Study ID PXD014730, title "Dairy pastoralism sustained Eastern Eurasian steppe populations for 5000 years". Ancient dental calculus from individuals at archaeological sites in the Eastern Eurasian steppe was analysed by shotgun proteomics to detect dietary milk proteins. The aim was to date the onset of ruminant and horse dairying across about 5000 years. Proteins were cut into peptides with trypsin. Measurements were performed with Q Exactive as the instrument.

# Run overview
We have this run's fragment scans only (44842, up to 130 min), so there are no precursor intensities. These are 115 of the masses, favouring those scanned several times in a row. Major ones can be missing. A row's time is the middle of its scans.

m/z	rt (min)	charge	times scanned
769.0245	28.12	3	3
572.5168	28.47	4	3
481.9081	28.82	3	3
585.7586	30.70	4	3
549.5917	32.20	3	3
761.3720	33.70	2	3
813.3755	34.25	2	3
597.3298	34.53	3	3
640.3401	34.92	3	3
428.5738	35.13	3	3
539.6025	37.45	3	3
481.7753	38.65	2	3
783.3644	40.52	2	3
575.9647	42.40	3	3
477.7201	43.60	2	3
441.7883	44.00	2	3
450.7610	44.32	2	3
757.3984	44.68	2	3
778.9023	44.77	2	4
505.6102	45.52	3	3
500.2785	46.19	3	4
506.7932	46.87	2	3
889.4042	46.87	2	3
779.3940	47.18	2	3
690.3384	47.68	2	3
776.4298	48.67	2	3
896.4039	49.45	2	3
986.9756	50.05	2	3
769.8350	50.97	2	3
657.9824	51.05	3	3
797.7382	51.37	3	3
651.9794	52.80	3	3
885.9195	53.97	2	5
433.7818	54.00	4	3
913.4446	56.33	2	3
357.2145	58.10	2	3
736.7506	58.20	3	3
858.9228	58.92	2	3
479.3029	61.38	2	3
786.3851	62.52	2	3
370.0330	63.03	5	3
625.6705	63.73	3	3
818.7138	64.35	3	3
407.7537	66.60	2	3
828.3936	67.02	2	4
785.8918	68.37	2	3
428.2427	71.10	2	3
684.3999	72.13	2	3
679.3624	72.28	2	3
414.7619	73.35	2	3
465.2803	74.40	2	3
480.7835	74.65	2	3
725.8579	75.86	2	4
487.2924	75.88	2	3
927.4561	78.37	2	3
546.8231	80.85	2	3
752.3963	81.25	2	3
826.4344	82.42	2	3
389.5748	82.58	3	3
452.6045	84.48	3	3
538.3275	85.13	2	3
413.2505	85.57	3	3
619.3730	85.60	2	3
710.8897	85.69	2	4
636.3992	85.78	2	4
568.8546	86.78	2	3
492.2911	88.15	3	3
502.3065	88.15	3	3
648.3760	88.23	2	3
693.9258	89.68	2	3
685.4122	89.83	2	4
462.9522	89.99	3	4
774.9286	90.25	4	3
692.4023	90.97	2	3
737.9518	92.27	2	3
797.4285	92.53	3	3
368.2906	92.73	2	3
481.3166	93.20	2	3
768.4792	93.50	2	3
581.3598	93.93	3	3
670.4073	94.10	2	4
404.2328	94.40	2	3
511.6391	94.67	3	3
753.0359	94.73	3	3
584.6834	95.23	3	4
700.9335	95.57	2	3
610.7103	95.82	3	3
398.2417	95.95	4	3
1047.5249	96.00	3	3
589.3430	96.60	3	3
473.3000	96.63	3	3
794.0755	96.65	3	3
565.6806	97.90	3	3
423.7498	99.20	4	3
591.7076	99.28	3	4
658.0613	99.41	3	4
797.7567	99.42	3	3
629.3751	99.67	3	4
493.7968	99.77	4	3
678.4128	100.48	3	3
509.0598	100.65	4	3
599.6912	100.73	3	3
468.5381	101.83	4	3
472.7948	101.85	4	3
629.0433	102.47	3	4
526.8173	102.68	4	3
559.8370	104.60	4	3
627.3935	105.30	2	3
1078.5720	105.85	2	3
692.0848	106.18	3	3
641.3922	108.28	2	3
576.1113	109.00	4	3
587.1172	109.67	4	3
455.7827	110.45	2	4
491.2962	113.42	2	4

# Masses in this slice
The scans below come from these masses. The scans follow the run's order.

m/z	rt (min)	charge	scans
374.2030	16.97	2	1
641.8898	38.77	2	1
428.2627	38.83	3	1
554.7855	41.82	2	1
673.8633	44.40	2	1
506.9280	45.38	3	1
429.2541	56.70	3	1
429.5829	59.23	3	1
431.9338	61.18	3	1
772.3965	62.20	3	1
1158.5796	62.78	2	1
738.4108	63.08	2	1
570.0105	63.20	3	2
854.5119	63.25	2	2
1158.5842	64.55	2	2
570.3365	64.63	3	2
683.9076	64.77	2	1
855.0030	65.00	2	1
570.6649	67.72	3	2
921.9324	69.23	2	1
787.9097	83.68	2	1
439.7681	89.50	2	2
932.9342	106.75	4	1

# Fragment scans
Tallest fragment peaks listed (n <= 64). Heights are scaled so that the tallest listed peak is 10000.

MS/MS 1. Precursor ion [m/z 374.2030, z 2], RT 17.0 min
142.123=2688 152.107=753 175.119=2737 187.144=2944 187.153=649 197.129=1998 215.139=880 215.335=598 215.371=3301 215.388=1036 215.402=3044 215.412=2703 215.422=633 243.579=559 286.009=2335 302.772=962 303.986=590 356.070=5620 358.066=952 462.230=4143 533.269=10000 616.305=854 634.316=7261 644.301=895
Leading candidate: LTASAQ[Deamidated]R
Probability correct: 95%
Peak identities:
142.123=2688[?] 152.107=753[?] 175.119=2737[y1] 187.144=2944[a2] 187.153=649[?] 197.129=1998[b2-H2O] 215.139=880[b2] 215.335=598[?] 215.371=3301[?] 215.388=1036[?] 215.402=3044[?] 215.412=2703[?] 215.422=633[?] 243.579=559[?] 286.009=2335[?] 302.772=962[?] 303.986=590[?] 356.070=5620[?] 358.066=952[?] 462.230=4143[y4] 533.269=10000[y5] 616.305=854[y6-H2O] 634.316=7261[y6] 644.301=895[?]

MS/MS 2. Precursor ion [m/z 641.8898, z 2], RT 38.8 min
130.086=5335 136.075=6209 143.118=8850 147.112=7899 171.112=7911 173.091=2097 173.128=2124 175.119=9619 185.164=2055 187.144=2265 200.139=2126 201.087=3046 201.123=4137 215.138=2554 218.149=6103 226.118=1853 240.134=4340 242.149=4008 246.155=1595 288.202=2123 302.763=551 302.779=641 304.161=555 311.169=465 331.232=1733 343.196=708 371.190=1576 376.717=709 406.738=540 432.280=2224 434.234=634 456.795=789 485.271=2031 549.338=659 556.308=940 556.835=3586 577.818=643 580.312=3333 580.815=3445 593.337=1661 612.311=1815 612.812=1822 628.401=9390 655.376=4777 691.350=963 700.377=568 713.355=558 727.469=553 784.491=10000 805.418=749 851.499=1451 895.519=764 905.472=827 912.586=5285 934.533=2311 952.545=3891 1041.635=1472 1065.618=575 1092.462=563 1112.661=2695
Leading candidate: AVAEKGVPVTIAK
Probability correct: 99%
Peak identities:
130.086=5335[y1-NH3] 136.075=6209[?] 143.118=8850[a2] 147.112=7899[y1] 171.112=7911[b2] 173.091=2097[internal-AE-CO] 173.128=2124[?] 175.119=9619[?] 185.164=2055[?] 187.144=2265[internal-TI-CO] 200.139=2126[y2-H2O] 201.087=3046[internal-AE] 201.123=4137[y2-NH3] 215.138=2554[internal-TI] 218.149=6103[y2] 226.118=1853[?] 240.134=4340[?] 242.149=4008[b3] 246.155=1595[?] 288.202=2123[?] 302.763=551[?] 302.779=641[?] 304.161=555[?] 311.169=465[?] 331.232=1733[y3] 343.196=708[a4] 371.190=1576[b4] 376.717=709[b8++] 406.738=540[?] 432.280=2224[y4] 434.234=634[?] 456.795=789[y9++] 485.271=2031[?] 549.338=659[?] 556.308=940[b6] 556.835=3586[y11++] 577.818=643[?] 580.312=3333[?] 580.815=3445[?] 593.337=1661[?] 612.311=1815[?] 612.812=1822[?] 628.401=9390[y6] 655.376=4777[b7] 691.350=963[?] 700.377=568[?] 713.355=558[?] 727.469=553[y7] 784.491=10000[y8] 805.418=749[?] 851.499=1451[b9] 895.519=764[?] 905.472=827[?] 912.586=5285[y9] 934.533=2311[b10-H2O] 952.545=3891[b10] 1041.635=1472[y10] 1065.618=575[b11] 1092.462=563[?] 1112.661=2695[y11]

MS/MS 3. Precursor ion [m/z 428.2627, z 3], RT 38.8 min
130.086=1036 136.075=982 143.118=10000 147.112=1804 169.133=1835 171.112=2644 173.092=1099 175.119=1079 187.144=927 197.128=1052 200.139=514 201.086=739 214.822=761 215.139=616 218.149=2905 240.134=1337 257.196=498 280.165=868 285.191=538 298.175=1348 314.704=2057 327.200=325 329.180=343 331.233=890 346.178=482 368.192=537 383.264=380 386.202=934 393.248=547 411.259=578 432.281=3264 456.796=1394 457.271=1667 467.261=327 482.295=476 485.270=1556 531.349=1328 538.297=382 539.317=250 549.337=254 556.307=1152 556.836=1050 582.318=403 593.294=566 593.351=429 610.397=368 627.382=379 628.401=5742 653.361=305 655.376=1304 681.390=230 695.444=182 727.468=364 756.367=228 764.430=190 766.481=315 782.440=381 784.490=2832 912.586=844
The same neutral mass as scan 2, at another charge and at about the same time. Shared peaks include that scan's y3, y4, y6, y7, y8, y9, y9++ and y11++.
Leading candidate: AVAEKGVPVTIAK
Probability correct: 99%
Peak identities:
130.086=1036[y1-NH3] 136.075=982[?] 143.118=10000[a2] 147.112=1804[y1] 169.133=1835[internal-VP-CO] 171.112=2644[b2] 173.092=1099[internal-AE-CO] 175.119=1079[?] 187.144=927[internal-TI-CO] 197.128=1052[internal-VP] 200.139=514[y2-H2O] 201.086=739[internal-AE] 214.822=761[?] 215.139=616[internal-TI] 218.149=2905[y2] 240.134=1337[?] 257.196=498[?] 280.165=868[internal-PVT-H2O] 285.191=538[internal-KGV] 298.175=1348[internal-PVT] 314.704=2057[y6++] 327.200=325[?] 329.180=343[internal-AEK] 331.233=890[y3] 346.178=482[?] 368.192=537[?] 383.264=380[?] 386.202=934[internal-AEKG] 393.248=547[?] 411.259=578[internal-PVTI] 432.281=3264[y4] 456.796=1394[y9++] 457.271=1667[?] 467.261=327[?] 482.295=476[internal-PVTIA] 485.270=1556[?] 531.349=1328[y5] 538.297=382[b6-H2O] 539.317=250[?] 549.337=254[?] 556.307=1152[b6] 556.836=1050[y11++] 582.318=403[?] 593.294=566[?] 593.351=429[?] 610.397=368[y6-H2O] 627.382=379[a7] 628.401=5742[y6] 653.361=305[?] 655.376=1304[b7] 681.390=230[?] 695.444=182[?] 727.468=364[y7] 756.367=228[?] 764.430=190[?] 766.481=315[y8-H2O] 782.440=381[?] 784.490=2832[y8] 912.586=844[y9]

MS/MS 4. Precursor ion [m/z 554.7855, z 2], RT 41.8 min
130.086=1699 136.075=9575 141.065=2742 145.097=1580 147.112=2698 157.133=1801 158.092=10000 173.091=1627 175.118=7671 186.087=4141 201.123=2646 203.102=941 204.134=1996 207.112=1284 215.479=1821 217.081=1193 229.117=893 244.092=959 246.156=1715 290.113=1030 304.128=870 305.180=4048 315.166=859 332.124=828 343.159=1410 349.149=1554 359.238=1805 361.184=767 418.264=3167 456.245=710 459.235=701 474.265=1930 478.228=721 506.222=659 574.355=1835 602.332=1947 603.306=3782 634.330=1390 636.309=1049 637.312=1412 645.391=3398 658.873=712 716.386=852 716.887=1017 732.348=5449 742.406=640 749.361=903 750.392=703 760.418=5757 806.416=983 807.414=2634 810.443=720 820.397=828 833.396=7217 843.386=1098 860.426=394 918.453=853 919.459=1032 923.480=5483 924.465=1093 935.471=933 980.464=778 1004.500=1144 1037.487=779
Leading candidate: NAYDAGVLTGK
Probability correct: 99%
Peak identities:
130.086=1699[y1-NH3] 136.075=9575[Y immonium] 141.065=2742[?] 145.097=1580[?] 147.112=2698[y1] 157.133=1801[?] 158.092=10000[a2] 173.091=1627[?] 175.118=7671[?] 186.087=4141[b2] 201.123=2646[?] 203.102=941[?] 204.134=1996[y2] 207.112=1284[?] 215.479=1821[?] 217.081=1193[?] 229.117=893[?] 244.092=959[internal-DAG] 246.156=1715[?] 290.113=1030[?] 304.128=870[?] 305.180=4048[y3] 315.166=859[?] 332.124=828[b3-NH3] 343.159=1410[internal-DAGV] 349.149=1554[b3] 359.238=1805[?] 361.184=767[?] 418.264=3167[y4] 456.245=710[?] 459.235=701[?] 474.265=1930[?] 478.228=721[?] 506.222=659[?] 574.355=1835[y6] 602.332=1947[?] 603.306=3782[?] 634.330=1390[?] 636.309=1049[?] 637.312=1412[?] 645.391=3398[y7] 658.873=712[?] 716.386=852[?] 716.887=1017[?] 732.348=5449[?] 742.406=640[y8-H2O] 749.361=903[?] 750.392=703[?] 760.418=5757[y8] 806.416=983[?] 807.414=2634[?] 810.443=720[?] 820.397=828[?] 833.396=7217[?] 843.386=1098[?] 860.426=394[?] 918.453=853[?] 919.459=1032[?] 923.480=5483[y9] 924.465=1093[?] 935.471=933[?] 980.464=778[?] 1004.500=1144[?] 1037.487=779[?]

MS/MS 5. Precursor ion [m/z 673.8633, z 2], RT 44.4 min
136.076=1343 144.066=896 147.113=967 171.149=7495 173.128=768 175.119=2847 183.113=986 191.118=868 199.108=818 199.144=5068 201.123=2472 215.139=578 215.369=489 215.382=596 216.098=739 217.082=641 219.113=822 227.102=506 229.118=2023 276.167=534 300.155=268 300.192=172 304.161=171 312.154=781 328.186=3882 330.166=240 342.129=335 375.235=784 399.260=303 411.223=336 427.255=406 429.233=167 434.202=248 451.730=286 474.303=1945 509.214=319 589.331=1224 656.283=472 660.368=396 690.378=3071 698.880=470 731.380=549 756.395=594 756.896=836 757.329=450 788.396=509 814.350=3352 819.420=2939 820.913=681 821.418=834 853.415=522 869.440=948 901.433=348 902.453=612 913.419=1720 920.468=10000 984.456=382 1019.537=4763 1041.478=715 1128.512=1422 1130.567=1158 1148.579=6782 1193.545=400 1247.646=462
Leading candidate: VVEVTETDVVTR
Probability correct: 99%
Peak identities:
136.076=1343[?] 144.066=896[?] 147.113=967[?] 171.149=7495[a2] 173.128=768[internal-VT-CO] 175.119=2847[y1] 183.113=986[internal-VT-H2O] 191.118=868[?] 199.108=818[?] 199.144=5068[b2] 201.123=2472[internal-VT] 215.139=578[?] 215.369=489[?] 215.382=596[?] 216.098=739[?] 217.082=641[internal-TD] 219.113=822[?] 227.102=506[?] 229.118=2023[internal-VE] 276.167=534[y2] 300.155=268[?] 300.192=172[a3] 304.161=171[?] 312.154=781[internal-EVT-H2O] 328.186=3882[b3] 330.166=240[internal-EVT] 342.129=335[?] 375.235=784[y3] 399.260=303[a4] 411.223=336[?] 427.255=406[b4] 429.233=167[internal-VEVT] 434.202=248[?] 451.730=286[y8-H2O++] 474.303=1945[y4] 509.214=319[?] 589.331=1224[y5] 656.283=472[?] 660.368=396[?] 690.378=3071[y6] 698.880=470[?] 731.380=549[?] 756.395=594[?] 756.896=836[?] 757.329=450[?] 788.396=509[?] 814.350=3352[?] 819.420=2939[y7] 820.913=681[?] 821.418=834[?] 853.415=522[?] 869.440=948[?] 901.433=348[?] 902.453=612[y8-H2O] 913.419=1720[?] 920.468=10000[y8] 984.456=382[?] 1019.537=4763[y9] 1041.478=715[?] 1128.512=1422[?] 1130.567=1158[y10-H2O] 1148.579=6782[y10] 1193.545=400[?] 1247.646=462[y11]

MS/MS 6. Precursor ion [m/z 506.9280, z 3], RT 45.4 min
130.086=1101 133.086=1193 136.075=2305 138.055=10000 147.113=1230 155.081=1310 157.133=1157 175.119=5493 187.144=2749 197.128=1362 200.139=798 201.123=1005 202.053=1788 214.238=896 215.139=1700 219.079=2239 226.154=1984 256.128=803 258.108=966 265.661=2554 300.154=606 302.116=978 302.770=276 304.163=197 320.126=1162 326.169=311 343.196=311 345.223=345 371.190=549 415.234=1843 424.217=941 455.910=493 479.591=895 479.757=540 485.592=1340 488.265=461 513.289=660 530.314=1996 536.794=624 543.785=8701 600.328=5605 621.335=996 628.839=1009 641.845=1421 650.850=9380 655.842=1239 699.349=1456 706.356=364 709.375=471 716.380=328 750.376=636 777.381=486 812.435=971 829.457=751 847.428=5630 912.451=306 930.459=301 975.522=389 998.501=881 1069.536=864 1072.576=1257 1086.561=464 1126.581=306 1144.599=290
Leading candidate: AM[Oxidation]TLAGELADAQRR
Probability correct: 99%
Peak identities:
130.086=1101[?] 133.086=1193[?] 136.075=2305[?] 138.055=10000[?] 147.113=1230[?] 155.081=1310[b2-CH4SO] 157.133=1157[?] 175.119=5493[y1] 187.144=2749[internal-TL-CO] 197.128=1362[internal-TL-H2O] 200.139=798[?] 201.123=1005[?] 202.053=1788[?] 214.238=896[?] 215.139=1700[internal-TL] 219.079=2239[b2] 226.154=1984[?] 256.128=803[b3-CH4SO] 258.108=966[internal-AGE] 265.661=2554[y4++] 300.154=606[internal-GEL] 302.116=978[b3-H2O] 302.770=276[?] 304.163=197[?] 320.126=1162[b3] 326.169=311[?] 343.196=311[internal-TLAG] 345.223=345[?] 371.190=549[internal-LAGE] 415.234=1843[y7++] 424.217=941[?] 455.910=493[?] 479.591=895[?] 479.757=540[y8++] 485.592=1340[prec-CH4SO+++] 488.265=461[?] 513.289=660[y4-NH3] 530.314=1996[y4] 536.794=624[?] 543.785=8701[y10++] 600.328=5605[y11++] 621.335=996[?] 628.839=1009[?] 641.845=1421[y12-H2O++] 650.850=9380[y12++] 655.842=1239[?] 699.349=1456[y6-NH3] 706.356=364[?] 709.375=471[?] 716.380=328[y6] 750.376=636[?] 777.381=486[?] 812.435=971[y7-NH3] 829.457=751[y7] 847.428=5630[?] 912.451=306[?] 930.459=301[?] 975.522=389[?] 998.501=881[y9-NH3] 1069.536=864[y10-NH3] 1072.576=1257[?] 1086.561=464[y10] 1126.581=306[?] 1144.599=290[?]

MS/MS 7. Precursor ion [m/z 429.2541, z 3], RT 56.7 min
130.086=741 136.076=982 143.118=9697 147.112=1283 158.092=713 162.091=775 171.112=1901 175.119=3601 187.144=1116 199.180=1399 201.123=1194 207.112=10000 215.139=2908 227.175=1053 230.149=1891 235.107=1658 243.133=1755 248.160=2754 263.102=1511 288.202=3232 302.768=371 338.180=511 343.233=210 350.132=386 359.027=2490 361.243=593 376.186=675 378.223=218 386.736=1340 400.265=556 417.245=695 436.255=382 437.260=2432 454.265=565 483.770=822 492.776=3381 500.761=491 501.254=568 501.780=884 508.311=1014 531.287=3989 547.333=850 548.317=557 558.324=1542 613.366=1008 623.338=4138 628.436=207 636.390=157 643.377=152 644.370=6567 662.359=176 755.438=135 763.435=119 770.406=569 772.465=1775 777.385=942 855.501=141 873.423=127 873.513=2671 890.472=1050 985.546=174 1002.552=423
Leading candidate: GLLETKLNELR
Probability correct: 99%
Peak identities:
130.086=741[?] 136.076=982[?] 143.118=9697[a2] 147.112=1283[?] 158.092=713[y1-NH3] 162.091=775[?] 171.112=1901[b2] 175.119=3601[y1] 187.144=1116[?] 199.180=1399[internal-LL-CO] 201.123=1194[?] 207.112=10000[?] 215.139=2908[internal-LE-CO] 227.175=1053[internal-LL] 230.149=1891[internal-TK] 235.107=1658[?] 243.133=1755[internal-LE] 248.160=2754[?] 263.102=1511[?] 288.202=3232[y2] 302.768=371[?] 338.180=511[?] 343.233=210[internal-TKL] 350.132=386[?] 359.027=2490[?] 361.243=593[?] 376.186=675[?] 378.223=218[y6-NH3++] 386.736=1340[y6++] 400.265=556[?] 417.245=695[y3] 436.255=382[?] 437.260=2432[y7++] 454.265=565[?] 483.770=822[?] 492.776=3381[y8-H2O++] 500.761=491[?] 501.254=568[?] 501.780=884[y8++] 508.311=1014[?] 531.287=3989[y4] 547.333=850[?] 548.317=557[?] 558.324=1542[y9++] 613.366=1008[?] 623.338=4138[?] 628.436=207[?] 636.390=157[?] 643.377=152[prec++] 644.370=6567[y5] 662.359=176[?] 755.438=135[y6-NH3] 763.435=119[?] 770.406=569[?] 772.465=1775[y6] 777.385=942[?] 855.501=141[y7-H2O] 873.423=127[?] 873.513=2671[y7] 890.472=1050[?] 985.546=174[?] 1002.552=423[y8]

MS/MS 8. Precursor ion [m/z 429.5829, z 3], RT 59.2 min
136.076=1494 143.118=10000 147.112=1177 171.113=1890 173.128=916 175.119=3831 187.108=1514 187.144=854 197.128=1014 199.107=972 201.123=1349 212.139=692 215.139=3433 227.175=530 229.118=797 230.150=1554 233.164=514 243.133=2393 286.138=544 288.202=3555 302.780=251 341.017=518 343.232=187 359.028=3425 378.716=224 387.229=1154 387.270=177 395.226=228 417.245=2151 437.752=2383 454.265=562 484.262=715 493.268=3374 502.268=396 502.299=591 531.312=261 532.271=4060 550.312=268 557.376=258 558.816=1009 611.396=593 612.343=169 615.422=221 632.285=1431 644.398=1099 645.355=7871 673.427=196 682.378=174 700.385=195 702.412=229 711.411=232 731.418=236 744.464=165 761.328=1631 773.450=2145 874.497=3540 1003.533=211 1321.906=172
Relative to scan 7, the neutral mass is about 0.99 Da heavier. Recurring here: that scan's b2, y1, y2 and y3. Shifted by that mass, divided by the ion's charge: that scan's y4 to 532.271, y5 to 645.355, y6 to 773.450, y6++ to 387.229, y7 to 874.497.
Leading candidate: GLLETKLN[Deamidated]ELR
Probability correct: 99%
Peak identities:
136.076=1494[?] 143.118=10000[a2] 147.112=1177[?] 171.113=1890[b2] 173.128=916[?] 175.119=3831[y1] 187.108=1514[?] 187.144=854[?] 197.128=1014[?] 199.107=972[?] 201.123=1349[internal-LN[Deamidated]-CO] 212.139=692[internal-TK-H2O] 215.139=3433[internal-LE-CO] 227.175=530[internal-LL] 229.118=797[internal-LN[Deamidated]] 230.150=1554[internal-TK] 233.164=514[?] 243.133=2393[internal-LE] 286.138=544[?] 288.202=3555[y2] 302.780=251[?] 341.017=518[?] 343.232=187[internal-TKL] 359.028=3425[?] 378.716=224[y6-NH3++] 387.229=1154[y6++] 387.270=177[?] 395.226=228[b4-H2O] 417.245=2151[y3] 437.752=2383[y7++] 454.265=562[?] 484.262=715[?] 493.268=3374[y8-H2O++] 502.268=396[y8++] 502.299=591[?] 531.312=261[?] 532.271=4060[y4] 550.312=268[?] 557.376=258[?] 558.816=1009[y9++] 611.396=593[?] 612.343=169[?] 615.422=221[?] 632.285=1431[?] 644.398=1099[?] 645.355=7871[y5] 673.427=196[?] 682.378=174[?] 700.385=195[?] 702.412=229[?] 711.411=232[?] 731.418=236[?] 744.464=165[?] 761.328=1631[?] 773.450=2145[y6] 874.497=3540[y7] 1003.533=211[y8] 1321.906=172[?]

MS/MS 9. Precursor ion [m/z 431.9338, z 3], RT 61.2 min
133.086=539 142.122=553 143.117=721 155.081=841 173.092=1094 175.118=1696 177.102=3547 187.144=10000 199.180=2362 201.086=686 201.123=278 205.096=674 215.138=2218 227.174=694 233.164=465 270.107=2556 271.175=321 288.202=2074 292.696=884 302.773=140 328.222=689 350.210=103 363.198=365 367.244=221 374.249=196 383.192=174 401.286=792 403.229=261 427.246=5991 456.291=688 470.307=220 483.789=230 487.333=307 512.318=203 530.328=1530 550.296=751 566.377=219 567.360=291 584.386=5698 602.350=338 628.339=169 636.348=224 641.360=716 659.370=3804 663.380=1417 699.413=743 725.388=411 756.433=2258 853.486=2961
Leading candidate: TILLPGDPLRAK
Probability correct: 99%
Peak identities:
133.086=539[?] 142.122=553[?] 143.117=721[?] 155.081=841[internal-PG] 173.092=1094[?] 175.118=1696[?] 177.102=3547[?] 187.144=10000[a2] 199.180=2362[internal-IL-CO] 201.086=686[?] 201.123=278[y2-NH3] 205.096=674[?] 215.138=2218[b2] 227.174=694[internal-IL] 233.164=465[?] 270.107=2556[internal-PGD] 271.175=321[?] 288.202=2074[?] 292.696=884[y5++] 302.773=140[?] 328.222=689[b3] 350.210=103[y6++] 363.198=365[?] 367.244=221[internal-PLR] 374.249=196[y3] 383.192=174[internal-LPGD] 401.286=792[?] 403.229=261[?] 427.246=5991[y8++] 456.291=688[?] 470.307=220[y4-NH3] 483.789=230[y9++] 487.333=307[y4] 512.318=203[?] 530.328=1530[?] 550.296=751[?] 566.377=219[?] 567.360=291[y5-NH3] 584.386=5698[y5] 602.350=338[?] 628.339=169[?] 636.348=224[internal-PGDPLR] 641.360=716[?] 659.370=3804[?] 663.380=1417[?] 699.413=743[y6] 725.388=411[?] 756.433=2258[y7] 853.486=2961[y8]

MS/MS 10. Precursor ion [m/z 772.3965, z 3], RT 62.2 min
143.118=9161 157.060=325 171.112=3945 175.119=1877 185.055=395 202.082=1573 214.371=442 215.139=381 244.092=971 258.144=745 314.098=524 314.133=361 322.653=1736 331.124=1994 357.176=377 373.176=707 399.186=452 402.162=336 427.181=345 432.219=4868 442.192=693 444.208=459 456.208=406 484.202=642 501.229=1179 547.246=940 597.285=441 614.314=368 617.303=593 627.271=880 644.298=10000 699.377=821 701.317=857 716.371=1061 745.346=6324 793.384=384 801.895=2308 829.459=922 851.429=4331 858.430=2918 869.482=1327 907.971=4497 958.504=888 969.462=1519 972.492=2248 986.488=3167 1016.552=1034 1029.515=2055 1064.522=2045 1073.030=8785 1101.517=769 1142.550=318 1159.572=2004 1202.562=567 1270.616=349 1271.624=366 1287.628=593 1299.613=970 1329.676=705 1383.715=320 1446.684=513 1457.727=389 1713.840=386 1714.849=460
Leading candidate: AVSNEIVRFPTDQLTPDQER
Probability correct: 99%
Peak identities:
143.118=9161[a2] 157.060=325[?] 171.112=3945[b2] 175.119=1877[y1] 185.055=395[?] 202.082=1573[internal-SN] 214.371=442[?] 215.139=381[internal-LT] 244.092=971[internal-NE] 258.144=745[b3] 314.098=524[?] 314.133=361[internal-PTD] 322.653=1736[y5++] 331.124=1994[internal-SNE] 357.176=377[internal-NEI] 373.176=707[y6++] 399.186=452[?] 402.162=336[?] 427.181=345[?] 432.219=4868[y3] 442.192=693[internal-PTDQ] 444.208=459[internal-SNEI] 456.208=406[?] 484.202=642[b5-NH3] 501.229=1179[b5] 547.246=940[y4] 597.285=441[b6-NH3] 614.314=368[b6] 617.303=593[?] 627.271=880[y5-NH3] 644.298=10000[y5] 699.377=821[?] 701.317=857[?] 716.371=1061[?] 745.346=6324[y6] 793.384=384[y13-NH3++] 801.895=2308[y13++] 829.459=922[?] 851.429=4331[y14++] 858.430=2918[y7] 869.482=1327[b8] 907.971=4497[y15++] 958.504=888[?] 969.462=1519[y8-NH3] 972.492=2248[y16++] 986.488=3167[y8] 1016.552=1034[b9] 1029.515=2055[y17++] 1064.522=2045[y18-NH3++] 1073.030=8785[y18++] 1101.517=769[y9] 1142.550=318[?] 1159.572=2004[?] 1202.562=567[y10] 1270.616=349[?] 1271.624=366[?] 1287.628=593[?] 1299.613=970[y11] 1329.676=705[b12] 1383.715=320[?] 1446.684=513[y12] 1457.727=389[b13] 1713.840=386[?] 1714.849=460[?]

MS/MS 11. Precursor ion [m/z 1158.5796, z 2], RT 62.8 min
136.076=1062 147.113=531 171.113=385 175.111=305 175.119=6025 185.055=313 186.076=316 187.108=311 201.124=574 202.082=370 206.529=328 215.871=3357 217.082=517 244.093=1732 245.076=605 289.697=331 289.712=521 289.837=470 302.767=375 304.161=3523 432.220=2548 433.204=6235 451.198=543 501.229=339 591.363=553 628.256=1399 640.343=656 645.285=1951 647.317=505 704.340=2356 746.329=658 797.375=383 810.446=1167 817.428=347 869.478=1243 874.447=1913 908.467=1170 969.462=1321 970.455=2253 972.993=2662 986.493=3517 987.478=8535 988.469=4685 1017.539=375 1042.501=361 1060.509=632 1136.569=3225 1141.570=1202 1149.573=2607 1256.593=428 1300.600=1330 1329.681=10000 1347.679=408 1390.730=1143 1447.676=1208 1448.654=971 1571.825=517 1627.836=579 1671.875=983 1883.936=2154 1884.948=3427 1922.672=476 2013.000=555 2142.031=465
Compared with scan 10, the neutral mass is about 0.98 Da heavier. Recurring here: scan 10's b2, b5, b8, b12 and y1. Shifted by that mass: that scan's y3 to 433.204, y5 to 645.285, y6 to 746.329, y8 to 987.478, y11 to 1300.600.
Leading candidate: AVSNEIVRFPTDQLTPDQ[Deamidated]ER
Probability correct: 98%
Peak identities:
136.076=1062[?] 147.113=531[?] 171.113=385[b2] 175.111=305[?] 175.119=6025[y1] 185.055=313[?] 186.076=316[?] 187.108=311[internal-VS] 201.124=574[?] 202.082=370[internal-SN] 206.529=328[?] 215.871=3357[?] 217.082=517[internal-TD] 244.093=1732[internal-NE] 245.076=605[internal-DQ[Deamidated]] 289.697=331[?] 289.712=521[?] 289.837=470[?] 302.767=375[?] 304.161=3523[y2] 432.220=2548[?] 433.204=6235[y3] 451.198=543[?] 501.229=339[b5] 591.363=553[?] 628.256=1399[y5-NH3] 640.343=656[?] 645.285=1951[y5] 647.317=505[?] 704.340=2356[?] 746.329=658[y6] 797.375=383[?] 810.446=1167[?] 817.428=347[?] 869.478=1243[b8] 874.447=1913[?] 908.467=1170[y15++] 969.462=1321[y8-H2O] 970.455=2253[y8-NH3] 972.993=2662[y16++] 986.493=3517[?] 987.478=8535[y8] 988.469=4685[?] 1017.539=375[?] 1042.501=361[?] 1060.509=632[?] 1136.569=3225[?] 1141.570=1202[?] 1149.573=2607[prec-H2O++] 1256.593=428[?] 1300.600=1330[y11] 1329.681=10000[b12] 1347.679=408[?] 1390.730=1143[?] 1447.676=1208[y12] 1448.654=971[?] 1571.825=517[?] 1627.836=579[?] 1671.875=983[b15] 1883.936=2154[b17] 1884.948=3427[b17 13C] 1922.672=476[?] 2013.000=555[b18] 2142.031=465[b19]

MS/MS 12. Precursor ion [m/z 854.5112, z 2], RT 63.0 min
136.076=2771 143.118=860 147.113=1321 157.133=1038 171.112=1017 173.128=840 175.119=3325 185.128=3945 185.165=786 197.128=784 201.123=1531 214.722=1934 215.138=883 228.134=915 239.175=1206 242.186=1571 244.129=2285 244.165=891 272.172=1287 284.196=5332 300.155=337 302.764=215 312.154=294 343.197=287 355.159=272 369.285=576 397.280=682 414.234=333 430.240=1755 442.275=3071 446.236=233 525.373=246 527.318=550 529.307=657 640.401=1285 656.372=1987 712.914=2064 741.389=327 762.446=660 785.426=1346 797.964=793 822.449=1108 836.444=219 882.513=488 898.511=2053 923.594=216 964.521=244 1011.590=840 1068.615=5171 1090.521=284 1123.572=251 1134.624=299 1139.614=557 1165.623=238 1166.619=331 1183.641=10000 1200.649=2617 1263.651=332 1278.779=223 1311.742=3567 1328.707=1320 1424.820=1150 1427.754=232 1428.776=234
Leading candidate: IAVLKDGLLQQVGTPR
Probability correct: 99%
Peak identities:
136.076=2771[?] 143.118=860[internal-AV-CO] 147.113=1321[?] 157.133=1038[a2] 171.112=1017[internal-AV] 173.128=840[?] 175.119=3325[y1] 185.128=3945[b2] 185.165=786[?] 197.128=784[?] 201.123=1531[?] 214.722=1934[?] 215.138=883[?] 228.134=915[internal-QV] 239.175=1206[?] 242.186=1571[internal-LK] 244.129=2285[internal-KD] 244.165=891[?] 272.172=1287[y2] 284.196=5332[b3] 300.155=337[?] 302.764=215[?] 312.154=294[?] 343.197=287[?] 355.159=272[?] 369.285=576[a4] 397.280=682[b4] 414.234=333[internal-LKDG] 430.240=1755[y4] 442.275=3071[?] 446.236=233[?] 525.373=246[b5] 527.318=550[?] 529.307=657[y5] 640.401=1285[b6] 656.372=1987[y12++] 712.914=2064[y13++] 741.389=327[?] 762.446=660[y14++] 785.426=1346[y7] 797.964=793[y15++] 822.449=1108[?] 836.444=219[?] 882.513=488[?] 898.511=2053[y8] 923.594=216[b9] 964.521=244[?] 1011.590=840[y9] 1068.615=5171[y10] 1090.521=284[?] 1123.572=251[?] 1134.624=299[?] 1139.614=557[?] 1165.623=238[y11-H2O] 1166.619=331[y11-NH3] 1183.641=10000[y11] 1200.649=2617[?] 1263.651=332[?] 1278.779=223[b12] 1311.742=3567[y12] 1328.707=1320[?] 1424.820=1150[y13] 1427.754=232[?] 1428.776=234[?]

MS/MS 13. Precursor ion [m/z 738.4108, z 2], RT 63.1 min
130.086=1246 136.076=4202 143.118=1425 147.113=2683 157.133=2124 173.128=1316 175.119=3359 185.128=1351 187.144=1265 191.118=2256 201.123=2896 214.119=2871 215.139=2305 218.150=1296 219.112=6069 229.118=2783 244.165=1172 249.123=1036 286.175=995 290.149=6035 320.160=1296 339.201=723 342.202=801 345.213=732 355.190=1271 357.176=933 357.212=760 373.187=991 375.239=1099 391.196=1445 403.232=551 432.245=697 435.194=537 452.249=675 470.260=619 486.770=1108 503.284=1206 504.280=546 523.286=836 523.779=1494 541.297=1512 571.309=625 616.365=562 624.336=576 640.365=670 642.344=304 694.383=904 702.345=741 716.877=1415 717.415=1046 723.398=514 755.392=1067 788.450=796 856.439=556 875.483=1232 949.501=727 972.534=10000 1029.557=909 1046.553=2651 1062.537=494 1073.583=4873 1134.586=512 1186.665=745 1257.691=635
Leading candidate: FAAITPSATLAVDAK
Probability correct: 99%
Peak identities:
130.086=1246[y1-NH3] 136.076=4202[?] 143.118=1425[?] 147.113=2683[y1] 157.133=2124[internal-AI-CO] 173.128=1316[?] 175.119=3359[?] 185.128=1351[internal-AI] 187.144=1265[internal-IT-CO] 191.118=2256[a2] 201.123=2896[y2-NH3] 214.119=2871[?] 215.139=2305[internal-IT] 218.150=1296[y2] 219.112=6069[b2] 229.118=2783[?] 244.165=1172[?] 249.123=1036[?] 286.175=995[internal-AIT] 290.149=6035[b3] 320.160=1296[?] 339.201=723[?] 342.202=801[?] 345.213=732[?] 355.190=1271[?] 357.176=933[internal-TPSA] 357.212=760[internal-AAIT] 373.187=991[?] 375.239=1099[a4] 391.196=1445[?] 403.232=551[b4] 432.245=697[y4] 435.194=537[?] 452.249=675[?] 470.260=619[internal-PSATL] 486.770=1108[y10++] 503.284=1206[y5] 504.280=546[b5] 523.286=836[?] 523.779=1494[?] 541.297=1512[internal-PSATLA] 571.309=625[?] 616.365=562[y6] 624.336=576[?] 640.365=670[?] 642.344=304[?] 694.383=904[?] 702.345=741[?] 716.877=1415[?] 717.415=1046[y7] 723.398=514[?] 755.392=1067[?] 788.450=796[y8] 856.439=556[?] 875.483=1232[y9] 949.501=727[?] 972.534=10000[y10] 1029.557=909[?] 1046.553=2651[?] 1062.537=494[?] 1073.583=4873[y11] 1134.586=512[?] 1186.665=745[y12] 1257.691=635[?]

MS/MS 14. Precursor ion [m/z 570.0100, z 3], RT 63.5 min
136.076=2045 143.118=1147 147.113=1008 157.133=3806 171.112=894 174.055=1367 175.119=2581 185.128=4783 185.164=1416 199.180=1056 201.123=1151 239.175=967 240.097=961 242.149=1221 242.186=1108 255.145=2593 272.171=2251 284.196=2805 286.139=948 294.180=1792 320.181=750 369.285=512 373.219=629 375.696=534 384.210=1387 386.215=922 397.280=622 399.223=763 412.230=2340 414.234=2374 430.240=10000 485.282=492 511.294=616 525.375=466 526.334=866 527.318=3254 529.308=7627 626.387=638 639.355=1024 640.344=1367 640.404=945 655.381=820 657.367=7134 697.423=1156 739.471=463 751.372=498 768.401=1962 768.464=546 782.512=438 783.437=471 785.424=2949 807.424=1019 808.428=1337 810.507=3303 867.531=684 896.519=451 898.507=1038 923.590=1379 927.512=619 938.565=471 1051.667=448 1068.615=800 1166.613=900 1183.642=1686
The same neutral mass as scan 12, at another charge. Shared peaks include that scan's y1, y2, y4, y5, y7, y8, y10 and y11.
Leading candidate: IAVLKDGLLQQVGTPR
Probability correct: 99%
Peak identities:
136.076=2045[?] 143.118=1147[internal-AV-CO] 147.113=1008[?] 157.133=3806[a2] 171.112=894[internal-AV] 174.055=1367[?] 175.119=2581[y1] 185.128=4783[b2] 185.164=1416[?] 199.180=1056[?] 201.123=1151[?] 239.175=967[?] 240.097=961[?] 242.149=1221[internal-LQ] 242.186=1108[internal-LK] 255.145=2593[y2-NH3] 272.171=2251[y2] 284.196=2805[b3] 286.139=948[internal-DGL] 294.180=1792[?] 320.181=750[y6-H2O++] 369.285=512[a4] 373.219=629[y3] 375.696=534[?] 384.210=1387[y7-H2O++] 386.215=922[?] 397.280=622[b4] 399.223=763[internal-DGLL] 412.230=2340[y4-H2O] 414.234=2374[internal-LKDG] 430.240=10000[y4] 485.282=492[?] 511.294=616[y5-H2O] 525.375=466[b5] 526.334=866[?] 527.318=3254[?] 529.308=7627[y5] 626.387=638[?] 639.355=1024[y6-H2O] 640.344=1367[y6-NH3] 640.404=945[b6] 655.381=820[?] 657.367=7134[y6] 697.423=1156[b7] 739.471=463[?] 751.372=498[?] 768.401=1962[y7-NH3] 768.464=546[?] 782.512=438[a8] 783.437=471[?] 785.424=2949[y7] 807.424=1019[?] 808.428=1337[?] 810.507=3303[b8] 867.531=684[?] 896.519=451[?] 898.507=1038[y8] 923.590=1379[b9] 927.512=619[?] 938.565=471[?] 1051.667=448[?] 1068.615=800[y10] 1166.613=900[y11-NH3] 1183.642=1686[y11]

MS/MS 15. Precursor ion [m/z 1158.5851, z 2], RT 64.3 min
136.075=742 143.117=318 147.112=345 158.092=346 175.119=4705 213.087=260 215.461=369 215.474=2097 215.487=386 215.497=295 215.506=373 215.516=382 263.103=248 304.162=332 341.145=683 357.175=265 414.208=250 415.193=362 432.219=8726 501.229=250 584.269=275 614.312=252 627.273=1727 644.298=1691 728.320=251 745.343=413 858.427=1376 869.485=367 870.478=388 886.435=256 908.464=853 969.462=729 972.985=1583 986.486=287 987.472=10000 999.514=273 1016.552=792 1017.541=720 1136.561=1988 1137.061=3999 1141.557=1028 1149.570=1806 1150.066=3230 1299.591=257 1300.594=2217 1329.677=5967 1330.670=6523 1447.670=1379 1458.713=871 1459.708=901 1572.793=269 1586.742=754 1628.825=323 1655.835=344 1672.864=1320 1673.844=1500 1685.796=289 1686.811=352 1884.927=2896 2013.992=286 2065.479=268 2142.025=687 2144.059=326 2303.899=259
Same precursor as scan 11. A modification may sit on another residue here, which would move the fragments between the two sites. Shared peaks include scan 11's b19, y1, y2, y8, y11, y12, y15++ and y16++.
Leading candidate: AVSNEIVRFPTDQ[Deamidated]LTPDQER
Probability correct: 98%
Peak identities:
136.075=742[?] 143.117=318[a2] 147.112=345[?] 158.092=346[y1-NH3] 175.119=4705[y1] 213.087=260[internal-PD] 215.461=369[?] 215.474=2097[?] 215.487=386[?] 215.497=295[?] 215.506=373[?] 215.516=382[?] 263.103=248[?] 304.162=332[y2] 341.145=683[internal-PDQ] 357.175=265[internal-NEI] 414.208=250[y3-H2O] 415.193=362[y3-NH3] 432.219=8726[y3] 501.229=250[b5] 584.269=275[?] 614.312=252[b6] 627.273=1727[y5-NH3] 644.298=1691[y5] 728.320=251[y6-NH3] 745.343=413[y6] 858.427=1376[y7] 869.485=367[b8] 870.478=388[?] 886.435=256[?] 908.464=853[y15++] 969.462=729[y8-H2O] 972.985=1583[y16++] 986.486=287[?] 987.472=10000[y8] 999.514=273[b9-NH3] 1016.552=792[b9] 1017.541=720[?] 1136.561=1988[?] 1137.061=3999[?] 1141.557=1028[?] 1149.570=1806[prec-H2O++] 1150.066=3230[prec-NH3++] 1299.591=257[?] 1300.594=2217[y11] 1329.677=5967[b12] 1330.670=6523[b12 13C] 1447.670=1379[y12] 1458.713=871[b13] 1459.708=901[b13 13C] 1572.793=269[?] 1586.742=754[y13-NH3] 1628.825=323[?] 1655.835=344[b15-NH3] 1672.864=1320[b15] 1673.844=1500[?] 1685.796=289[y14-NH3] 1686.811=352[y14-NH3 13C] 1884.927=2896[b17] 2013.992=286[?] 2065.479=268[?] 2142.025=687[b19] 2144.059=326[?] 2303.899=259[?]

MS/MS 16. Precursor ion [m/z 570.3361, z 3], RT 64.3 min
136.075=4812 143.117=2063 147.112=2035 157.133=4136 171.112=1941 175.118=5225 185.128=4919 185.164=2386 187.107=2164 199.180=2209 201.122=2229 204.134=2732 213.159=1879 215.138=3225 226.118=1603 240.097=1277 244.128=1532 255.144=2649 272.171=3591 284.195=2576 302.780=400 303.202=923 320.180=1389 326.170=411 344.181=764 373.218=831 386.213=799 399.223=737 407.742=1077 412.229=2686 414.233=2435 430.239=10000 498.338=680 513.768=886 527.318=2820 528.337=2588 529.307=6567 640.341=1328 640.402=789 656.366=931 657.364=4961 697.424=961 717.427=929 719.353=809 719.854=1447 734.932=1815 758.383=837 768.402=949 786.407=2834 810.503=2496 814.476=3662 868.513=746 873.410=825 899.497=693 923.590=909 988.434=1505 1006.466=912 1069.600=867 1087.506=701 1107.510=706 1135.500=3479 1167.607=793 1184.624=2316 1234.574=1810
Against scan 14, this peptide measures about 0.98 Da heavier. The peaks in common include that scan's b8, b9, y1, y2, y3, y4, y5 and y6. Moved by the same mass: that scan's y7 to 786.407, y8 to 899.497, y10 to 1069.600, y11 to 1184.624.
Leading candidate: IAVLKDGLLQ[Deamidated]QVGTPR
Probability correct: 99%
Peak identities:
136.075=4812[?] 143.117=2063[internal-AV-CO] 147.112=2035[?] 157.133=4136[a2] 171.112=1941[internal-AV] 175.118=5225[y1] 185.128=4919[b2] 185.164=2386[internal-VL-CO] 187.107=2164[?] 199.180=2209[?] 201.122=2229[?] 204.134=2732[?] 213.159=1879[internal-VL] 215.138=3225[?] 226.118=1603[?] 240.097=1277[?] 244.128=1532[internal-KD] 255.144=2649[y2-NH3] 272.171=3591[y2] 284.195=2576[b3] 302.780=400[?] 303.202=923[?] 320.180=1389[y6-H2O++] 326.170=411[?] 344.181=764[?] 373.218=831[y3] 386.213=799[?] 399.223=737[internal-DGLL] 407.742=1077[?] 412.229=2686[y4-H2O] 414.233=2435[internal-LKDG] 430.239=10000[y4] 498.338=680[?] 513.768=886[?] 527.318=2820[?] 528.337=2588[?] 529.307=6567[y5] 640.341=1328[y6-NH3] 640.402=789[b6] 656.366=931[?] 657.364=4961[y6] 697.424=961[b7] 717.427=929[?] 719.353=809[?] 719.854=1447[?] 734.932=1815[?] 758.383=837[?] 768.402=949[y7-H2O] 786.407=2834[y7] 810.503=2496[b8] 814.476=3662[?] 868.513=746[?] 873.410=825[?] 899.497=693[y8] 923.590=909[b9] 988.434=1505[?] 1006.466=912[?] 1069.600=867[y10] 1087.506=701[?] 1107.510=706[?] 1135.500=3479[?] 1167.607=793[y11-NH3] 1184.624=2316[y11] 1234.574=1810[?]

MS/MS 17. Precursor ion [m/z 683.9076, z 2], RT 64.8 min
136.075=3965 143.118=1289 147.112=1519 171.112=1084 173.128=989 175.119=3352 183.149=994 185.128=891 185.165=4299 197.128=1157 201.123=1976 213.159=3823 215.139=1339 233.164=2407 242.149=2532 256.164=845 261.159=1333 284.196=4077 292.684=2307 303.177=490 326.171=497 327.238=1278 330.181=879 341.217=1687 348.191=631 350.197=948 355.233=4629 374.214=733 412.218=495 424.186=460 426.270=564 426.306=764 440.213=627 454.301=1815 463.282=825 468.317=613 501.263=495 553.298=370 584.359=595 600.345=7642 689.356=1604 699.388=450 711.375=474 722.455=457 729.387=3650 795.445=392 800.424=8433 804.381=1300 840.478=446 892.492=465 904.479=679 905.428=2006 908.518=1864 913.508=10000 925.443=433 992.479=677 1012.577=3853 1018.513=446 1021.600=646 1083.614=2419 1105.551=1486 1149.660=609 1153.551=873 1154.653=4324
Leading candidate: VIAAVLAEPASIGR
Probability correct: 99%
Peak identities:
136.075=3965[?] 143.118=1289[internal-AV-CO] 147.112=1519[?] 171.112=1084[internal-AV] 173.128=989[internal-SI-CO] 175.119=3352[y1] 183.149=994[?] 185.128=891[internal-IA] 185.165=4299[a2] 197.128=1157[?] 201.123=1976[internal-SI] 213.159=3823[b2] 215.139=1339[?] 233.164=2407[?] 242.149=2532[internal-AAV] 256.164=845[internal-IAA] 261.159=1333[?] 284.196=4077[b3] 292.684=2307[?] 303.177=490[?] 326.171=497[?] 327.238=1278[a4] 330.181=879[?] 341.217=1687[?] 348.191=631[?] 350.197=948[?] 355.233=4629[b4] 374.214=733[?] 412.218=495[?] 424.186=460[?] 426.270=564[?] 426.306=764[a5] 440.213=627[?] 454.301=1815[b5] 463.282=825[?] 468.317=613[?] 501.263=495[?] 553.298=370[?] 584.359=595[?] 600.345=7642[y6] 689.356=1604[?] 699.388=450[?] 711.375=474[y7-H2O] 722.455=457[?] 729.387=3650[y7] 795.445=392[?] 800.424=8433[y8] 804.381=1300[?] 840.478=446[?] 892.492=465[?] 904.479=679[?] 905.428=2006[?] 908.518=1864[?] 913.508=10000[y9] 925.443=433[?] 992.479=677[?] 1012.577=3853[y10] 1018.513=446[?] 1021.600=646[?] 1083.614=2419[y11] 1105.551=1486[?] 1149.660=609[?] 1153.551=873[?] 1154.653=4324[y12]

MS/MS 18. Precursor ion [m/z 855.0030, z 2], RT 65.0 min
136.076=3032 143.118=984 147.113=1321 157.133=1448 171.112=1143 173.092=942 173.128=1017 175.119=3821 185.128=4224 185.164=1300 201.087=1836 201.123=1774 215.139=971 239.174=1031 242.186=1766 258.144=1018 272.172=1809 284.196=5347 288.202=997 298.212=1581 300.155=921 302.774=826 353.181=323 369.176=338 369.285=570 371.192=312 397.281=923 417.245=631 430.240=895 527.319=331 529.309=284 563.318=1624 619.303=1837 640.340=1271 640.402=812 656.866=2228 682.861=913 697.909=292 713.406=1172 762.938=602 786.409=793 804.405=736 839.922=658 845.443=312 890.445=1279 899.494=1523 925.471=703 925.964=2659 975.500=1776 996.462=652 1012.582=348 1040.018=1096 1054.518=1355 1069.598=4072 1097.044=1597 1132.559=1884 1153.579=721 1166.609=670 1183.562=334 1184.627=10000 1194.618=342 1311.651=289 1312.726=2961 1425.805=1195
Same neutral mass as scan 16, at another charge. The peaks in common include that scan's y1, y2, y4, y5, y7, y8, y10 and y11.
Leading candidate: IAVLKDGLLQ[Deamidated]QVGTPR
Probability correct: 80%
Also possible: IAVLKDGLLQQ[Deamidated]VGTPR 15%
Same sequence; the site is what is uncertain.
Peak identities (top candidate):
136.076=3032[?] 143.118=984[internal-AV-CO] 147.113=1321[?] 157.133=1448[a2] 171.112=1143[internal-AV] 173.092=942[?] 173.128=1017[?] 175.119=3821[y1] 185.128=4224[b2] 185.164=1300[?] 201.087=1836[?] 201.123=1774[?] 215.139=971[?] 239.174=1031[?] 242.186=1766[internal-LK] 258.144=1018[internal-VGT] 272.172=1809[y2] 284.196=5347[b3] 288.202=997[?] 298.212=1581[?] 300.155=921[?] 302.774=826[?] 353.181=323[?] 369.176=338[?] 369.285=570[a4] 371.192=312[internal-LQ[Deamidated]Q] 397.281=923[b4] 417.245=631[?] 430.240=895[y4] 527.319=331[?] 529.309=284[y5] 563.318=1624[?] 619.303=1837[?] 640.340=1271[y6-NH3] 640.402=812[b6] 656.866=2228[y12++] 682.861=913[?] 697.909=292[?] 713.406=1172[y13++] 762.938=602[y14++] 786.409=793[y7] 804.405=736[?] 839.922=658[?] 845.443=312[?] 890.445=1279[?] 899.494=1523[y8] 925.471=703[?] 925.964=2659[?] 975.500=1776[?] 996.462=652[?] 1012.582=348[y9] 1040.018=1096[?] 1054.518=1355[?] 1069.598=4072[y10] 1097.044=1597[?] 1132.559=1884[?] 1153.579=721[?] 1166.609=670[y11-H2O] 1183.562=334[?] 1184.627=10000[y11] 1194.618=342[?] 1311.651=289[?] 1312.726=2961[y12] 1425.805=1195[y13]

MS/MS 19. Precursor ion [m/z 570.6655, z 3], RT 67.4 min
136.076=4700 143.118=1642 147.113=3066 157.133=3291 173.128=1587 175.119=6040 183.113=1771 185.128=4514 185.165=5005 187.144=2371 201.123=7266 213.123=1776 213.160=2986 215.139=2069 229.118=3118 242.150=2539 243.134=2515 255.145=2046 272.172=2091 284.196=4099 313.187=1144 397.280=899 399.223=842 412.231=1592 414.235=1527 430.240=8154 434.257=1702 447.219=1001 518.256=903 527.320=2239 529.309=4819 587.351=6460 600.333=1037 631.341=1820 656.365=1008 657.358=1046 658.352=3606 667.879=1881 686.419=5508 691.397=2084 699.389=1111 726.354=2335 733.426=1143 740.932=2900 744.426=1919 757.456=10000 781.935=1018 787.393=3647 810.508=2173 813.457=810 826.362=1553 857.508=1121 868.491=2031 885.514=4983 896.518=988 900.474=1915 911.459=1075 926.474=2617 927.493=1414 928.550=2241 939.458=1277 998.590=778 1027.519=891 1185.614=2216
Compared with scan 16, the neutral mass is about 0.99 Da heavier. Shared peaks include that scan's b2, b3, b8, y1, y2, y4 and y5. Moved by the same mass: scan 16's y6 to 658.352, y7 to 787.393, y8 to 900.474, y11 to 1185.614.
Leading candidate: IAVLKDGLLQ[Deamidated]Q[Deamidated]VGTPR
Probability correct: 99%
Peak identities:
136.076=4700[?] 143.118=1642[?] 147.113=3066[?] 157.133=3291[a2] 173.128=1587[?] 175.119=6040[y1] 183.113=1771[?] 185.128=4514[b2] 185.165=5005[?] 187.144=2371[?] 201.123=7266[?] 213.123=1776[?] 213.160=2986[?] 215.139=2069[?] 229.118=3118[?] 242.150=2539[?] 243.134=2515[?] 255.145=2046[y2-NH3] 272.172=2091[y2] 284.196=4099[b3] 313.187=1144[?] 397.280=899[b4] 399.223=842[internal-DGLL] 412.231=1592[y4-H2O] 414.235=1527[internal-LKDG] 430.240=8154[y4] 434.257=1702[?] 447.219=1001[?] 518.256=903[?] 527.320=2239[?] 529.309=4819[y5] 587.351=6460[?] 600.333=1037[?] 631.341=1820[?] 656.365=1008[?] 657.358=1046[y12++] 658.352=3606[y6] 667.879=1881[?] 686.419=5508[?] 691.397=2084[?] 699.389=1111[?] 726.354=2335[?] 733.426=1143[?] 740.932=2900[?] 744.426=1919[?] 757.456=10000[?] 781.935=1018[?] 787.393=3647[y7] 810.508=2173[b8] 813.457=810[?] 826.362=1553[?] 857.508=1121[?] 868.491=2031[?] 885.514=4983[?] 896.518=988[?] 900.474=1915[y8] 911.459=1075[?] 926.474=2617[?] 927.493=1414[?] 928.550=2241[?] 939.458=1277[?] 998.590=778[?] 1027.519=891[?] 1185.614=2216[y11]

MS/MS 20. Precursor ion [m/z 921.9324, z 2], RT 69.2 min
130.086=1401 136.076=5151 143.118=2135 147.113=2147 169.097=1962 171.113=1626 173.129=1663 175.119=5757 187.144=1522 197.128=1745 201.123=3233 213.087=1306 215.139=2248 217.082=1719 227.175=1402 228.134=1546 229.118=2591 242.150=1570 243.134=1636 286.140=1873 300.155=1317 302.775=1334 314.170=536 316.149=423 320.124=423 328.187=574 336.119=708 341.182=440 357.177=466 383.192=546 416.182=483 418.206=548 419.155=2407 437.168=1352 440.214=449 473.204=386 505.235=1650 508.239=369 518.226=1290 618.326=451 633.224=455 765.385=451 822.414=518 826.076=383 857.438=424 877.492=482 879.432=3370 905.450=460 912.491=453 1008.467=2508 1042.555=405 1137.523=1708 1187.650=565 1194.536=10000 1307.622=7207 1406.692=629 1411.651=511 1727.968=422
Leading candidate: GYDTVLGEEGGFLSGGER
Probability correct: 99%
Peak identities:
130.086=1401[?] 136.076=5151[Y immonium] 143.118=2135[internal-LG-CO] 147.113=2147[?] 169.097=1962[?] 171.113=1626[internal-LG] 173.129=1663[internal-TV-CO] 175.119=5757[y1] 187.144=1522[?] 197.128=1745[?] 201.123=3233[internal-TV] 213.087=1306[?] 215.139=2248[?] 217.082=1719[internal-DT] 227.175=1402[?] 228.134=1546[?] 229.118=2591[?] 242.150=1570[?] 243.134=1636[?] 286.140=1873[?] 300.155=1317[internal-LGE] 302.775=1334[?] 314.170=536[?] 316.149=423[internal-DTV] 320.124=423[?] 328.187=574[?] 336.119=708[b3] 341.182=440[?] 357.177=466[?] 383.192=546[?] 416.182=483[?] 418.206=548[y4] 419.155=2407[b4-H2O] 437.168=1352[b4] 440.214=449[y9++] 473.204=386[?] 505.235=1650[y5] 508.239=369[?] 518.226=1290[b5-H2O] 618.326=451[y6] 633.224=455[?] 765.385=451[y7] 822.414=518[y8] 826.076=383[?] 857.438=424[?] 877.492=482[?] 879.432=3370[y9] 905.450=460[?] 912.491=453[?] 1008.467=2508[y10] 1042.555=405[?] 1137.523=1708[y11] 1187.650=565[?] 1194.536=10000[y12] 1307.622=7207[y13] 1406.692=629[y14] 1411.651=511[?] 1727.968=422[?]

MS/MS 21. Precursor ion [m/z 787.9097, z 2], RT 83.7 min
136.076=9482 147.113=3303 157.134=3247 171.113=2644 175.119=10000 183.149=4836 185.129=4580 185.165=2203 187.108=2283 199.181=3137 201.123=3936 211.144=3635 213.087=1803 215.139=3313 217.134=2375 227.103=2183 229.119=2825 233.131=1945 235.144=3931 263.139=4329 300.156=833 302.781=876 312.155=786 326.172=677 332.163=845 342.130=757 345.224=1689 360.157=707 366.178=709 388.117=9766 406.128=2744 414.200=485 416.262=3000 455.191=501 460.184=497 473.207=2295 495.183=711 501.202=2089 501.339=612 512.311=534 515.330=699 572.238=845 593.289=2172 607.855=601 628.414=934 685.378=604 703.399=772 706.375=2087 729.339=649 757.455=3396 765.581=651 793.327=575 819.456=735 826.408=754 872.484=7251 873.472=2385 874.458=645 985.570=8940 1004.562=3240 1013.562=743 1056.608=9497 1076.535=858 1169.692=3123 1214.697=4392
Leading candidate: EEM[Oxidation]IALDELVAGIR
Probability correct: 99%
Peak identities:
136.076=9482[?] 147.113=3303[?] 157.134=3247[?] 171.113=2644[?] 175.119=10000[y1] 183.149=4836[?] 185.129=4580[?] 185.165=2203[?] 187.108=2283[?] 199.181=3137[?] 201.123=3936[?] 211.144=3635[?] 213.087=1803[?] 215.139=3313[?] 217.134=2375[?] 227.103=2183[?] 229.119=2825[?] 233.131=1945[?] 235.144=3931[?] 263.139=4329[?] 300.156=833[internal-ALD] 302.781=876[?] 312.155=786[?] 326.172=677[?] 332.163=845[internal-M[Oxidation]IA] 342.130=757[b3-CH4SO] 345.224=1689[y3] 360.157=707[?] 366.178=709[?] 388.117=9766[b3-H2O] 406.128=2744[b3] 414.200=485[?] 416.262=3000[y4] 455.191=501[?] 460.184=497[?] 473.207=2295[?] 495.183=711[?] 501.202=2089[b4-H2O] 501.339=612[?] 512.311=534[?] 515.330=699[y5] 572.238=845[b5-H2O] 593.289=2172[?] 607.855=601[?] 628.414=934[y6] 685.378=604[?] 703.399=772[?] 706.375=2087[?] 729.339=649[?] 757.455=3396[y7] 765.581=651[?] 793.327=575[?] 819.456=735[?] 826.408=754[?] 872.484=7251[y8] 873.472=2385[?] 874.458=645[?] 985.570=8940[y9] 1004.562=3240[?] 1013.562=743[?] 1056.608=9497[y10] 1076.535=858[?] 1169.692=3123[y11] 1214.697=4392[?]

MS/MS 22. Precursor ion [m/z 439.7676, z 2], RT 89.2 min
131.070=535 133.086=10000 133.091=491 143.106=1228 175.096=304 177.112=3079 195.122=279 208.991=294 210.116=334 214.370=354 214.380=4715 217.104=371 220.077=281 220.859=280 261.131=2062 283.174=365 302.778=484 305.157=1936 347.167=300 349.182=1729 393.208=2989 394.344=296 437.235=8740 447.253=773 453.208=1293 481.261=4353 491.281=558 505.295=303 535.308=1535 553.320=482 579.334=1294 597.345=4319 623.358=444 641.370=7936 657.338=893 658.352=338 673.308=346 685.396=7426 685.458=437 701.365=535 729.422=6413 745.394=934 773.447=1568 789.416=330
Leading candidate: not identified

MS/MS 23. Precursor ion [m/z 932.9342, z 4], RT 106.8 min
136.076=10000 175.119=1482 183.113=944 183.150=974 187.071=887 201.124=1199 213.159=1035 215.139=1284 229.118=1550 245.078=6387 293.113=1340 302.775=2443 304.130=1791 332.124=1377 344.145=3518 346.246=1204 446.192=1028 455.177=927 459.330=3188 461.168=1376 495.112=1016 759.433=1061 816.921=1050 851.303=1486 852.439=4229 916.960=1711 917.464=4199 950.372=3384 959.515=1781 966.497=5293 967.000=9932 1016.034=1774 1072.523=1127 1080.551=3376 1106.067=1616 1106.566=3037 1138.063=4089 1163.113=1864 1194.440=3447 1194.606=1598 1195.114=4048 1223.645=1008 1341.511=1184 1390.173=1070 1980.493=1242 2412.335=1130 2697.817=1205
Leading candidate: EGYEQDEVDEFLDEVVEAM[Oxidation]RQLEAENADLKAK
Probability correct: 99%
Peak identities:
136.076=10000[Y immonium] 175.119=1482[?] 183.113=944[?] 183.150=974[?] 187.071=887[b2] 201.124=1199[y2-NH3] 213.159=1035[?] 215.139=1284[?] 229.118=1550[internal-EV] 245.078=6387[internal-DE] 293.113=1340[internal-YE] 302.775=2443[?] 304.130=1791[?] 332.124=1377[b3-H2O] 344.145=3518[internal-DEV] 346.246=1204[y3] 446.192=1028[?] 455.177=927[?] 459.330=3188[y4] 461.168=1376[b4-H2O] 495.112=1016[?] 759.433=1061[y7] 816.921=1050[y14++] 851.303=1486[b7] 852.439=4229[y15++] 916.960=1711[y16++] 917.464=4199[?] 950.372=3384[b8] 959.515=1781[y9] 966.497=5293[y17++] 967.000=9932[y17++ 13C] 1016.034=1774[y18++] 1072.523=1127[?] 1080.551=3376[y19++] 1106.067=1616[y20-CH4SO++] 1106.566=3037[y20-CH4SO++ 13C] 1138.063=4089[y20++] 1163.113=1864[?] 1194.440=3447[b10] 1194.606=1598[y21++] 1195.114=4048[y21++ 13C] 1223.645=1008[?] 1341.511=1184[b11] 1390.173=1070[y24++] 1980.493=1242[?] 2412.335=1130[?] 2697.817=1205[?]

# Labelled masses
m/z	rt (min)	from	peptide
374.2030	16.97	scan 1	LTASAQ[Deamidated]R
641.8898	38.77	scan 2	AVAEKGVPVTIAK
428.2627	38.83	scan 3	AVAEKGVPVTIAK
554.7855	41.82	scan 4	NAYDAGVLTGK
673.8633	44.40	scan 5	VVEVTETDVVTR
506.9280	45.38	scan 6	AM[Oxidation]TLAGELADAQRR
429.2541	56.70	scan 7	GLLETKLNELR
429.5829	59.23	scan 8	GLLETKLN[Deamidated]ELR
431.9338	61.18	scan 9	TILLPGDPLRAK
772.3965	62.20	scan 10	AVSNEIVRFPTDQLTPDQER
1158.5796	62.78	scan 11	AVSNEIVRFPTDQLTPDQ[Deamidated]ER
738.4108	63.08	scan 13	FAAITPSATLAVDAK
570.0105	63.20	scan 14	IAVLKDGLLQQVGTPR
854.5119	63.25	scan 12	IAVLKDGLLQQVGTPR
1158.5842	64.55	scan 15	AVSNEIVRFPTDQ[Deamidated]LTPDQER
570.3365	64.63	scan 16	IAVLKDGLLQ[Deamidated]QVGTPR
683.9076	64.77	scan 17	VIAAVLAEPASIGR
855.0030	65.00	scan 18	IAVLKDGLLQ[Deamidated]QVGTPR (site uncertain)
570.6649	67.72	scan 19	IAVLKDGLLQ[Deamidated]Q[Deamidated]VGTPR
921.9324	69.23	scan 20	GYDTVLGEEGGFLSGGER
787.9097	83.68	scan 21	EEM[Oxidation]IALDELVAGIR
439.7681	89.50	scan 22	unlabelled
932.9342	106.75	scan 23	EGYEQDEVDEFLDEVVEAM[Oxidation]RQLEAENADLKAK